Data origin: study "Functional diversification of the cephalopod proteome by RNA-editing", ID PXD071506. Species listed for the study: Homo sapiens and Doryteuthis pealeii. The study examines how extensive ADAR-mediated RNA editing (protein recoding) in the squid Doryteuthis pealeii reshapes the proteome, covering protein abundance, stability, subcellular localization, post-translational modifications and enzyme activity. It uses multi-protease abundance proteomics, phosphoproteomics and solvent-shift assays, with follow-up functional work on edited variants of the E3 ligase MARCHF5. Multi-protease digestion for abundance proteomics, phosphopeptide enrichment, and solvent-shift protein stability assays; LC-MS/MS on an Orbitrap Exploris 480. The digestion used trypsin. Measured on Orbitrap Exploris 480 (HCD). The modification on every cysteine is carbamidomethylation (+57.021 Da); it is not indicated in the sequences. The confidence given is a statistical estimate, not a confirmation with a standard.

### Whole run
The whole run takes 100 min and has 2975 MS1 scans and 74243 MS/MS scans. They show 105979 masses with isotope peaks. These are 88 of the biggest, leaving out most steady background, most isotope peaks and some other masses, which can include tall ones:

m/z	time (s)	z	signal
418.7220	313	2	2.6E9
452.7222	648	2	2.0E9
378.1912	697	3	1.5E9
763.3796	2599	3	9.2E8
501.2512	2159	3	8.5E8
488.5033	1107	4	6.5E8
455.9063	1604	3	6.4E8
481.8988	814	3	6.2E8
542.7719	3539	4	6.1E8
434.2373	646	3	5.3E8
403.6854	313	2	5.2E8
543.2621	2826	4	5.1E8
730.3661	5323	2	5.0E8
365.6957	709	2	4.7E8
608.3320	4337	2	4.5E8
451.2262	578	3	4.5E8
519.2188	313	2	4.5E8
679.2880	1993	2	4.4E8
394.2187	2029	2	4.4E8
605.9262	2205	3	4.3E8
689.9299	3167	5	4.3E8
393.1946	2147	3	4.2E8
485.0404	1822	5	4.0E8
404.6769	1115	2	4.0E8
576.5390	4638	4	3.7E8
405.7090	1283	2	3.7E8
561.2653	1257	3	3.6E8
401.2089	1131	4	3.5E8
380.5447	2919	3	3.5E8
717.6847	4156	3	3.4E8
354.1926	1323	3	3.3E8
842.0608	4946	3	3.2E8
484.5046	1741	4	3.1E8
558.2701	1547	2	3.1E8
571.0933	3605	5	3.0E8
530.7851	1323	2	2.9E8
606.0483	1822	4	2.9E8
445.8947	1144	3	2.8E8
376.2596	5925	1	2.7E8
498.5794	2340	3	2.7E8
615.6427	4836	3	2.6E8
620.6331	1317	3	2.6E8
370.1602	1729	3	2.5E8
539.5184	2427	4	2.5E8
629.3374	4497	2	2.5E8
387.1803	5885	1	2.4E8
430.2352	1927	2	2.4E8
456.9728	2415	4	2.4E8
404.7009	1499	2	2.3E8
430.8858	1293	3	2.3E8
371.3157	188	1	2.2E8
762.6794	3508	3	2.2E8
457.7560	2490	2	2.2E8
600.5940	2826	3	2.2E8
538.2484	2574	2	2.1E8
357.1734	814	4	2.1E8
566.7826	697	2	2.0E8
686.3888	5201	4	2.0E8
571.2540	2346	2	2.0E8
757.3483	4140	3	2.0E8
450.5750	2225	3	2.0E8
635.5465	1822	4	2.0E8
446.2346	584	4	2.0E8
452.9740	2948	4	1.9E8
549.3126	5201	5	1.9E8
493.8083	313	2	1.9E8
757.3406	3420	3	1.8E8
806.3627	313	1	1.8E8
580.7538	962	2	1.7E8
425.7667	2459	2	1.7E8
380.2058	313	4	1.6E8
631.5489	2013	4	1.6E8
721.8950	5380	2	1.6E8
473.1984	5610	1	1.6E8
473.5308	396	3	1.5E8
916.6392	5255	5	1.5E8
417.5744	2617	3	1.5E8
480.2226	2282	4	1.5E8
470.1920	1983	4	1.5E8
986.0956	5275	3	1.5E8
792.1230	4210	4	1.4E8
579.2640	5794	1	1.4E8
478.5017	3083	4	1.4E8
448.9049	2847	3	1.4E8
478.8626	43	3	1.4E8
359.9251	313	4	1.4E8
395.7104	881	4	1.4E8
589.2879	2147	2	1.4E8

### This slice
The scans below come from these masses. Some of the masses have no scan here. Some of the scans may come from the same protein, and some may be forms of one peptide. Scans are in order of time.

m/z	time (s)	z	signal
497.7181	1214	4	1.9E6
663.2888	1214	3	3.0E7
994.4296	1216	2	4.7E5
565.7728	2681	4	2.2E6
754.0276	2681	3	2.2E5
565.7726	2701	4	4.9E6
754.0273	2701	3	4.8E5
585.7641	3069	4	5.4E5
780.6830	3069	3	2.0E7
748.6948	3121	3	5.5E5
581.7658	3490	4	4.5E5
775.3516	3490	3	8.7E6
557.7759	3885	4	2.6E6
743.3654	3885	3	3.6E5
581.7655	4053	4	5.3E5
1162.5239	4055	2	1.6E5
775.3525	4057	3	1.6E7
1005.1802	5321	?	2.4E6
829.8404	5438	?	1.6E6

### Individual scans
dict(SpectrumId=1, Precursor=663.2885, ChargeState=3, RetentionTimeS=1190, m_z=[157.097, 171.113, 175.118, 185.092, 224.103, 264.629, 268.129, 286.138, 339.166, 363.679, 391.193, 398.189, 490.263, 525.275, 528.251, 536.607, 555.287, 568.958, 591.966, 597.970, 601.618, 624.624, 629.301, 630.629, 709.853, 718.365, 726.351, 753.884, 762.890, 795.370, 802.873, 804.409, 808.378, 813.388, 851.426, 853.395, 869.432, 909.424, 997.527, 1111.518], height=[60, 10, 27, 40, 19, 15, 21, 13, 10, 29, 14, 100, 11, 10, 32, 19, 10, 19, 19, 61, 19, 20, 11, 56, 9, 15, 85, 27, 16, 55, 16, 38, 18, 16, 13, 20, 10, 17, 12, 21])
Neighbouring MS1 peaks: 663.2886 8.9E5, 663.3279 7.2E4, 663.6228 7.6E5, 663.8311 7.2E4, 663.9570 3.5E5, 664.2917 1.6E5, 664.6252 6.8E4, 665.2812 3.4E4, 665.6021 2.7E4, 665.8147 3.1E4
Peak identities:
175.118,y1 +R
391.193,y3 +SE
528.251,y4 +H
264.629,y4²⁺
629.301,y5 +T
726.351,y6 +P
363.679,y6²⁺
185.092,b2 +SP
286.138,b3 +T
795.370,y7-H3PO4
398.189,y7-H3PO4²⁺
555.287,y10-H3PO4²⁺
802.873,y14-H3PO4²⁺
853.395,y15-H3PO4²⁺
268.129,b3-H2O
339.166,b4-H2O
869.432,b9-H3PO4
997.527,b10-H3PO4
157.097,a2
630.629,precursor-H3PO4³⁺
Candidates:
* SPTAS(+79.97)EKSVKS(+79.97)PTHSER | moderate, 80%
* SPTASEKS(+79.97)VKS(+79.97)PTHSER | very low, 10%
* SPT(+79.97)ASEKSVKS(+79.97)PTHSER | very low, 5%
The fragments leave the site open.

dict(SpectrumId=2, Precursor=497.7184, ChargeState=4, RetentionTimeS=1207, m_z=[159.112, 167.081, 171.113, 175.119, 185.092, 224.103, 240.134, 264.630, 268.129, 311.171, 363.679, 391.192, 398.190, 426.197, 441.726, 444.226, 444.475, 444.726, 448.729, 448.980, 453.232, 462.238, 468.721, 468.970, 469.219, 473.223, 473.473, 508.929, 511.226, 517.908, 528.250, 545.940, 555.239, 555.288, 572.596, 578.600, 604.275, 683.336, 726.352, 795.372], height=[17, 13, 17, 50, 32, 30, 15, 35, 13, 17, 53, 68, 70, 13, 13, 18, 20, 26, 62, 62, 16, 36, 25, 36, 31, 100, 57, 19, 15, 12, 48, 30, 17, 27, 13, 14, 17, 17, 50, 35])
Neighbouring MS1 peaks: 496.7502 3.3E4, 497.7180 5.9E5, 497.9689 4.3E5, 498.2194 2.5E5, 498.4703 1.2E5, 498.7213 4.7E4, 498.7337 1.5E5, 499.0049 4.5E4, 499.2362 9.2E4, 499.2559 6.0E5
Peak identities:
175.119,y1 +R
391.192,y3 +SE
528.250,y4 +H
264.630,y4²⁺
726.352,y6 +PT
363.679,y6²⁺
511.226,y8²⁺ +KS(+79.97)
604.275,y10²⁺ +SV
517.908,y13³⁺ +SEK
795.372,y7-H3PO4
398.190,y7-H3PO4²⁺
462.238,y8-H3PO4²⁺
555.288,y10-H3PO4²⁺
167.081,b2-H3PO4
268.129,b3-H3PO4
426.197,b5-H3PO4
555.239,b6-H3PO4
683.336,b7-H3PO4
473.223,precursor-H3PO4⁴⁺
473.473,precursor-H3PO4⁴⁺ M+1
Candidates:
* S(+79.97)PTASEKSVKS(+79.97)PTHSER | moderate, 75%
* SPTAS(+79.97)EKSVKS(+79.97)PTHSER | very low, 15%
* SPT(+79.97)ASEKSVKS(+79.97)PTHSER | very low, 10%
The fragments leave the site open.

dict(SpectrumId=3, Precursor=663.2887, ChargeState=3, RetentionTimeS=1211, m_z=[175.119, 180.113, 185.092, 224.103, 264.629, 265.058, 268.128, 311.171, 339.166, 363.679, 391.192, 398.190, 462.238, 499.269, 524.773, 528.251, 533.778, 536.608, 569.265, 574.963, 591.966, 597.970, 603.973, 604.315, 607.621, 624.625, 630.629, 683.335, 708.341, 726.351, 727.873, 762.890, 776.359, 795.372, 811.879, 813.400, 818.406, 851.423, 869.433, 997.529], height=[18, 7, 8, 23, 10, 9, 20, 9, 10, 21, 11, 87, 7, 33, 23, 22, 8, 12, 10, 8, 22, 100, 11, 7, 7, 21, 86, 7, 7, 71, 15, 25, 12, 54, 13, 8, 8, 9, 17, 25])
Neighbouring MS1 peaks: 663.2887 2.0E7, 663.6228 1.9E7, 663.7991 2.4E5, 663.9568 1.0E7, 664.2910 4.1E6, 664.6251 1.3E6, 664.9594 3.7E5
Peak identities:
175.119,y1 +R
391.192,y3 +SE
528.251,y4 +H
264.629,y4²⁺
726.351,y6 +PT
363.679,y6²⁺
776.359,y13²⁺
811.879,y14²⁺ +A
607.621,y16³⁺ +PT
265.058,b2 +S(+79.97)P
708.341,y6-H2O
795.372,y7-H3PO4
398.190,y7-H3PO4²⁺
462.238,y8-H3PO4²⁺
762.890,y14-H3PO4²⁺
268.128,b3-H3PO4
339.166,b4-H3PO4
683.335,b7-H3PO4
869.433,b9-H3PO4
997.529,b10-H3PO4
499.269,b10-H3PO4²⁺
630.629,precursor-H3PO4³⁺
Candidates:
* S(+79.97)PTASEKSVKS(+79.97)PTHSER | high, 90%
* SPT(+79.97)ASEKSVKS(+79.97)PTHSER | very low, 5%
The fragments leave the site open.

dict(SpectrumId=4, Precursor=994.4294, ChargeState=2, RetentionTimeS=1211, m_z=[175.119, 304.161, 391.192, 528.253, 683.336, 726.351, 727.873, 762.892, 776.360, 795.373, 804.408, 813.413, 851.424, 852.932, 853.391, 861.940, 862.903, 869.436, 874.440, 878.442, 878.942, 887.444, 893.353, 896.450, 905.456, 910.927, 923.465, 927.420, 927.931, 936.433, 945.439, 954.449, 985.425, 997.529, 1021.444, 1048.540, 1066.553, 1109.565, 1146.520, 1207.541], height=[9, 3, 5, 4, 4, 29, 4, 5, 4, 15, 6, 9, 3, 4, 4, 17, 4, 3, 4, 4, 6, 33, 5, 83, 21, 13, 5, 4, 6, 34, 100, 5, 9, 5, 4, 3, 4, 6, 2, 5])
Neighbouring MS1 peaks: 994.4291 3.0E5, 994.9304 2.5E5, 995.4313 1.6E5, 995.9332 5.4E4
Same neutral mass as scan 3, at another charge and at about the same time. Shared peaks include that scan's y1, y3, y4, y6 and y13²⁺.
Peak identities:
175.119,y1 +R
304.161,y2 +E
391.192,y3 +S
528.253,y4 +H
726.351,y6 +PT
893.353,y7 +S(+79.97)
1021.444,y8 +K
1207.541,y10 +SV
776.360,y13²⁺ +SEK
910.927,y16²⁺ +PTA
795.373,y7-H3PO4
923.465,y8-H3PO4
1109.565,y10-H3PO4
762.892,y14-H3PO4²⁺
813.413,y15-H3PO4²⁺
853.391,y15-H2O²⁺
861.940,y16-H3PO4²⁺
683.336,b7-H3PO4
869.436,b9-H3PO4
997.529,b10-H3PO4
945.439,precursor-H3PO4²⁺
985.425,precursor-H2O²⁺
Candidates:
* S(+79.97)PTASEKSVKS(+79.97)PTHSER | very high, 98%

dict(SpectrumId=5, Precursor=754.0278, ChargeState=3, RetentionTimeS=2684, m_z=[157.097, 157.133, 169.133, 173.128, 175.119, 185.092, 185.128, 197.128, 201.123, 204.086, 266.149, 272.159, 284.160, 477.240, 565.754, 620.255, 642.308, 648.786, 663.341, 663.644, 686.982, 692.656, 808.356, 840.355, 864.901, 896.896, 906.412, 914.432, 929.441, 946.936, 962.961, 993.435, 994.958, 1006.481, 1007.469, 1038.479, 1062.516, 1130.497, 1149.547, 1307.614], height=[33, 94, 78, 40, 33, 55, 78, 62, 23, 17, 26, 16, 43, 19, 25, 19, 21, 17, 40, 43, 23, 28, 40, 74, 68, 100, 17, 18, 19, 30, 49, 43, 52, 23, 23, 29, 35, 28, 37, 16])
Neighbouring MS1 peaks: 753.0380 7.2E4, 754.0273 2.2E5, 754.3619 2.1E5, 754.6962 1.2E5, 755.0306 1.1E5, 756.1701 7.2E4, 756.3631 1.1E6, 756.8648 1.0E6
Peak identities:
175.119,y1 +R
906.412,y8
993.435,y9 +S
1130.497,y10 +H
565.754,y10²⁺
840.355,y15²⁺
896.896,y16²⁺ +L
994.958,y18²⁺ +PV
663.644,y18³⁺
1038.479,y19²⁺ +S
692.656,y19³⁺
185.128,b2 +AL
272.159,b3 +S
929.441,y9-CH4SO
808.356,y15-CH4SO²⁺
864.901,y16-CH4SO²⁺
962.961,y18-CH4SO²⁺
1006.481,y19-CH4SO²⁺
157.133,a2
266.149,int SPV-H2O
284.160,int SPV
Candidates:
* ALSPVLSEM(+15.99)SVHSTAM(+15.99)SHTSR | high, 90%

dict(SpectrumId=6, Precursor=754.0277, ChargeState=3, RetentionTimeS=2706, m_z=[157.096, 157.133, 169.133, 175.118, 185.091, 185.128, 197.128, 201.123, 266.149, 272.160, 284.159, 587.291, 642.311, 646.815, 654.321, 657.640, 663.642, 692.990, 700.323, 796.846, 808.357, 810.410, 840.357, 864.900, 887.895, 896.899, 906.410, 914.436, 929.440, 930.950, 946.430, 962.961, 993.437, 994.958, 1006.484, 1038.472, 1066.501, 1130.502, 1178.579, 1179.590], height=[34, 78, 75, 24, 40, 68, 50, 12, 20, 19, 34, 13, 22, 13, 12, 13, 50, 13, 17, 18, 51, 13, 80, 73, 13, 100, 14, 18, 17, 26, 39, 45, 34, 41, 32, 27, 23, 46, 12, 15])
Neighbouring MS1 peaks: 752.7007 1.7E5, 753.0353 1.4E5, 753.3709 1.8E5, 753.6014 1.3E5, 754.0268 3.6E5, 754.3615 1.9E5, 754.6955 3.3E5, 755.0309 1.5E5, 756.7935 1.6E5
Same precursor as scan 5 and at about the same time. The peaks in common include that scan's y8, y9, y10, y15²⁺, y16²⁺, y18²⁺, y18³⁺ and y19²⁺.
Peak identities:
175.118,y1 +R
587.291,y5
906.410,y8 +TAM(+15.99)
993.437,y9 +S
1130.502,y10 +H
796.846,y14²⁺
840.357,y15²⁺ +S
896.899,y16²⁺ +L
946.430,y17²⁺ +V
994.958,y18²⁺ +P
663.642,y18³⁺
1038.472,y19²⁺ +S
185.128,b2 +AL
272.160,b3 +S
929.440,y9-CH4SO
1066.501,y10-CH4SO
808.357,y15-CH4SO²⁺
864.900,y16-CH4SO²⁺
887.895,y16-H2O²⁺
914.436,y17-CH4SO²⁺
962.961,y18-CH4SO²⁺
157.133,a2
157.096,int SP-CO
169.133,int PV-CO
185.091,int SP
197.128,int PV
201.123,int LS
266.149,int SPV-H2O
284.159,int SPV
Candidates:
* ALSPVLSEM(+15.99)SVHSTAM(+15.99)SHTSR | very high, 99%

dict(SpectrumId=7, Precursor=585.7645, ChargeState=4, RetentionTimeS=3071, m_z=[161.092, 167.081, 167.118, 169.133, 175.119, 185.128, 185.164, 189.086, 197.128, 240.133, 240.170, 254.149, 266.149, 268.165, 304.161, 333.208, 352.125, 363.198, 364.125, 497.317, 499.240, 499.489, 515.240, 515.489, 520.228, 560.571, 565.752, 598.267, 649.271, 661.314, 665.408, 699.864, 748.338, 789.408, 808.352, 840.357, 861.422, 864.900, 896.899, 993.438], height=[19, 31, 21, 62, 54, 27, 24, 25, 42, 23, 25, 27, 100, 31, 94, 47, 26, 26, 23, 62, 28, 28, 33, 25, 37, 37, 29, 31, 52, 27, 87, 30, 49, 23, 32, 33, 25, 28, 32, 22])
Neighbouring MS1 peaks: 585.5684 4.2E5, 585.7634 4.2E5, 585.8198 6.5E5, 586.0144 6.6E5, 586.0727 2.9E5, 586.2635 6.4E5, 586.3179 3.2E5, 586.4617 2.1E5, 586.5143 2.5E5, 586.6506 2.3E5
Against scan 5, the neutral mass is about 79.97 Da heavier. The peaks in common include scan 5's b2, y1, y9, y10²⁺, y15²⁺ and y16²⁺. Moved by the same mass: scan 5's b3 to 352.125.
Peak identities:
175.119,y1 +R
363.198,y3 +TS
993.438,y9
565.752,y10²⁺ +H
840.357,y15²⁺
560.571,y15³⁺
896.899,y16²⁺ +L
598.267,y16³⁺
185.128,b2 +AL
352.125,b3 +S(+79.97)
808.352,y15-CH4SO²⁺
864.900,y16-CH4SO²⁺
167.118,b2-H2O
254.149,b3-H3PO4
364.125,int S(+79.97)PV
Candidates:
* ALS(+79.97)PVLSEM(+15.99)SVHSTAM(+15.99)SHTSR | high, 90%
Likely interfering peptide: TSPQQKLIIVEGCQR [z=3] - b2 189.086, y4 520.228, y5 649.271, y6 748.338, y7 861.422

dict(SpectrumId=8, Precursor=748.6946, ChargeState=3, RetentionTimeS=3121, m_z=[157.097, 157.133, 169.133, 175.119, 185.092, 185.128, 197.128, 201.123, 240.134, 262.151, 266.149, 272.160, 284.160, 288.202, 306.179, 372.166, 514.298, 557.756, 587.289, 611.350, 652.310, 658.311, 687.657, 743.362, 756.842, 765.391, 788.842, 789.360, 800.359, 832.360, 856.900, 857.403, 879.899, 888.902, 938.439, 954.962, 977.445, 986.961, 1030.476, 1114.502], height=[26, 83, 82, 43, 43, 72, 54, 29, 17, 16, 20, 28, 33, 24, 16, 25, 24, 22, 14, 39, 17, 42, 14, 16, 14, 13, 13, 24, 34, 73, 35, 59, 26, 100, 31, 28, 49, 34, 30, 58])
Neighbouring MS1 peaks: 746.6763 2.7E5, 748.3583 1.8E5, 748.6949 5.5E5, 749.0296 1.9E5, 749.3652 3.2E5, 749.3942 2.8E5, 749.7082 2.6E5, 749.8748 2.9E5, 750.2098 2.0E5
Against scan 6, the neutral mass is about 16.00 Da lighter. Shared peaks include scan 6's b2, b3, y1 and y5. Shifted by that mass, divided by the ion's charge: scan 6's y9 to 977.445, y10 to 1114.502, y14²⁺ to 788.842, y15²⁺ to 832.360, y16²⁺ to 888.902.
Peak identities:
175.119,y1 +R
262.151,y2 +S
587.289,y5 +SHT
789.360,y7 +AM
977.445,y9 +ST
1114.502,y10 +H
557.756,y10²⁺
788.842,y14²⁺
832.360,y15²⁺ +S
888.902,y16²⁺ +L
938.439,y17²⁺ +V
986.961,y18²⁺ +P
658.311,y18³⁺
1030.476,y19²⁺ +S
185.128,b2 +AL
272.160,b3 +S
756.842,y14-CH4SO²⁺
800.359,y15-CH4SO²⁺
856.900,y16-CH4SO²⁺
879.899,y16-H2O²⁺
954.962,y18-CH4SO²⁺
157.133,a2
157.097,int SP-CO
169.133,int PV-CO
185.092,int SP
197.128,int PV
201.123,int LS
266.149,int SPV-H2O
284.160,int SPV
857.403,y16-CH4SO²⁺ M+1
Candidates:
* ALSPVLSEM(+15.99)SVHSTAMSHTSR | very high, 99%

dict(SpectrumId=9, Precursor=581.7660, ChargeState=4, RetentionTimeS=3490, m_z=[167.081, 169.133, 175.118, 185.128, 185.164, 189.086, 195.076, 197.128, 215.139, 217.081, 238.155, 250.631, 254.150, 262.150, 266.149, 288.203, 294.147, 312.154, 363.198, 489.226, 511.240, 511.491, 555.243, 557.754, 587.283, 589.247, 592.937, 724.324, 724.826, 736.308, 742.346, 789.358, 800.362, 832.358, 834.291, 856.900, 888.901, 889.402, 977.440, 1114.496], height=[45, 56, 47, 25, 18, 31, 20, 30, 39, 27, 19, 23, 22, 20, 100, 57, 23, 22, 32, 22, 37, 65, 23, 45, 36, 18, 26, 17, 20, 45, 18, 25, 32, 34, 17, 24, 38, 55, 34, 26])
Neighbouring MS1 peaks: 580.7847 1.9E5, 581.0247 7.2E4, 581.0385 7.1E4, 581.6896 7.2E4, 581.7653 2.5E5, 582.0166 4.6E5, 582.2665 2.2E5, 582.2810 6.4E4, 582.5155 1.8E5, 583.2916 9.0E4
Against scan 7, the neutral mass is about 15.99 Da lighter. Recurring here: scan 7's b2, y1 and y3. Moved by the same mass, divided by the ion's charge: that scan's y9 to 977.440, y10²⁺ to 557.754, y15²⁺ to 832.358, y15³⁺ to 555.243, y16²⁺ to 888.901.
Peak identities:
175.118,y1 +R
262.150,y2 +S
363.198,y3 +T
250.631,y4²⁺ +H
587.283,y5 +S
294.147,y5²⁺
789.358,y7 +AM
977.440,y9 +ST
489.226,y9²⁺
1114.496,y10 +H
557.754,y10²⁺
724.324,y13²⁺ +M(+15.99)SV
832.358,y15²⁺ +SE
555.243,y15³⁺
888.901,y16²⁺ +L
592.937,y16³⁺
185.128,b2 +AL
800.362,y15-CH4SO²⁺
856.900,y16-CH4SO²⁺
254.150,b3-H3PO4
724.826,y13²⁺ M+1
889.402,y16²⁺ M+1
Candidates:
* ALS(+79.97)PVLSEM(+15.99)SVHSTAMSHTSR | very high, 99%

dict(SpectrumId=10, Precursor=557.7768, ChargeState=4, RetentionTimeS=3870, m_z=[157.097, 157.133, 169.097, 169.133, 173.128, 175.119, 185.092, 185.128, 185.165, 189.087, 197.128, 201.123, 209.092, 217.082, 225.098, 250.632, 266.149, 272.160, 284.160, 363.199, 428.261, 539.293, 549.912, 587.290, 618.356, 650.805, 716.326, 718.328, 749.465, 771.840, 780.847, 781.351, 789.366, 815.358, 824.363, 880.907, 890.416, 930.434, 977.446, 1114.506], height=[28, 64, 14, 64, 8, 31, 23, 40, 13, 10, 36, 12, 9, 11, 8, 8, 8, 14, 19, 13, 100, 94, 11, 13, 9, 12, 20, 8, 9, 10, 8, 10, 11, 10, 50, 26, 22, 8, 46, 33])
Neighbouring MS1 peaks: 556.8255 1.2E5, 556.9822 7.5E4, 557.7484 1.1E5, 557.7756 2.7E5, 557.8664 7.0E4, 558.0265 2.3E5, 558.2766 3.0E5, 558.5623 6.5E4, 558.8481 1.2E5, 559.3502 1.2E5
Relative to scan 8, the neutral mass is about 15.98 Da lighter. The peaks in common include that scan's b2, b3, y1, y5, y7, y9 and y10. Moved by the same mass, divided by the ion's charge: scan 8's y14²⁺ to 780.847, y15²⁺ to 824.363, y16²⁺ to 880.907, y17²⁺ to 930.434.
Peak identities:
175.119,y1 +R
363.199,y3 +TS
250.632,y4²⁺ +H
587.290,y5 +S
718.328,y6 +M
789.366,y7 +A
890.416,y8 +T
977.446,y9 +S
1114.506,y10 +H
650.805,y12²⁺ +SV
716.326,y13²⁺ +M
780.847,y14²⁺ +E
824.363,y15²⁺ +S
549.912,y15³⁺
880.907,y16²⁺ +L
930.434,y17²⁺ +V
185.128,b2 +AL
272.160,b3 +S
771.840,y14-H2O²⁺
815.358,y15-H2O²⁺
157.133,a2
157.097,int SP-CO
169.133,int PV-CO
173.128,int LS-CO
185.092,int SP
189.087,int ST
197.128,int PV
201.123,int LS
217.082,int SE
225.098,int HS
266.149,int SPV-H2O
284.160,int SPV
781.351,y14²⁺ M+1
Candidates:
* ALSPVLSEMSVHSTAMSHTSR | very high, 99%

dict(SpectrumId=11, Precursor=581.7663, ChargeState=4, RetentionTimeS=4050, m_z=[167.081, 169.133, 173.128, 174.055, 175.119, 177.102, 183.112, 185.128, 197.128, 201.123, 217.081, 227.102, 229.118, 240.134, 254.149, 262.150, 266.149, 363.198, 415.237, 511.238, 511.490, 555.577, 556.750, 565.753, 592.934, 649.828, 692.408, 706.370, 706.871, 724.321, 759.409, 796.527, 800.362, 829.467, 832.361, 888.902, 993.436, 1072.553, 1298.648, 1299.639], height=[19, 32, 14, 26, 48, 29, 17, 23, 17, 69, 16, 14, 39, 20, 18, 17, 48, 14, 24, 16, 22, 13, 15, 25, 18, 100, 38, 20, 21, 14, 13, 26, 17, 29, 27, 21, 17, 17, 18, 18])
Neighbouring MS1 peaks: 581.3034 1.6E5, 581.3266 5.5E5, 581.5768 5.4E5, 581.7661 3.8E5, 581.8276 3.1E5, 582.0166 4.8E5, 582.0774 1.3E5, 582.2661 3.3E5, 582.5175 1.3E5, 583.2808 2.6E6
Same precursor as scan 9, but 9 min later. A modification may sit on another residue here, which would move the fragments between the two sites. Recurring here: scan 9's b2, y1, y2, y3, y13²⁺, y15²⁺, y16²⁺ and y16³⁺.
Peak identities:
175.119,y1 +R
262.150,y2 +S
363.198,y3 +T
993.436,y9
565.753,y10²⁺ +H
724.321,y13²⁺ +MSV
832.361,y15²⁺ +SE
888.902,y16²⁺ +L
592.934,y16³⁺
185.128,b2 +AL
556.750,y10-H2O²⁺
800.362,y15-CH4SO²⁺
254.149,b3-H3PO4
Candidates:
* ALS(+79.97)PVLSEMSVHSTAM(+15.99)SHTSR | very high, 99%

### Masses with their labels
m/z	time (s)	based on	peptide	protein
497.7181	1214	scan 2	S(+79.97)PTASEKSVKS(+79.97)PTHSER (site uncertain)	NF220
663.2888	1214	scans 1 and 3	S(+79.97)PTASEKSVKS(+79.97)PTHSER (site uncertain)	NF220
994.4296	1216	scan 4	S(+79.97)PTASEKSVKS(+79.97)PTHSER	NF220
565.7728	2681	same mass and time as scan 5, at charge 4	ALSPVLSEM(+15.99)SVHSTAM(+15.99)SHTSR	NF220
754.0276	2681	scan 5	ALSPVLSEM(+15.99)SVHSTAM(+15.99)SHTSR	NF220
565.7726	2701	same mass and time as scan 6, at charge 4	ALSPVLSEM(+15.99)SVHSTAM(+15.99)SHTSR	NF220
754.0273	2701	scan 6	ALSPVLSEM(+15.99)SVHSTAM(+15.99)SHTSR	NF220
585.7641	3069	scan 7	ALS(+79.97)PVLSEM(+15.99)SVHSTAM(+15.99)SHTSR	NF220
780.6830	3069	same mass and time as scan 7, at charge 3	ALS(+79.97)PVLSEM(+15.99)SVHSTAM(+15.99)SHTSR	NF220
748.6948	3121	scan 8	ALSPVLSEM(+15.99)SVHSTAMSHTSR	NF220
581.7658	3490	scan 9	ALS(+79.97)PVLSEM(+15.99)SVHSTAMSHTSR	NF220
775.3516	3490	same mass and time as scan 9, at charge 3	ALS(+79.97)PVLSEM(+15.99)SVHSTAMSHTSR	NF220
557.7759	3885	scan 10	ALSPVLSEMSVHSTAMSHTSR	NF220
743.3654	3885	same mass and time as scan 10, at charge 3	ALSPVLSEMSVHSTAMSHTSR	NF220
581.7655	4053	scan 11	ALS(+79.97)PVLSEMSVHSTAM(+15.99)SHTSR	NF220
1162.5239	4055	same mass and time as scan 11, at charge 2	ALS(+79.97)PVLSEMSVHSTAM(+15.99)SHTSR	NF220
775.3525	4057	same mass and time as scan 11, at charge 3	ALS(+79.97)PVLSEMSVHSTAM(+15.99)SHTSR	NF220
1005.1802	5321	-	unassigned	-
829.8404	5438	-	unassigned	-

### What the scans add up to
- Scans 1, 2, 3, 4, 5, 6, 7, 8, 9, 10 and 11: 2 peptides of Neurofilament protein (NF220, Q25388, Doryteuthis pealeii). These scans cover residues 758-795 of its 1200 residues.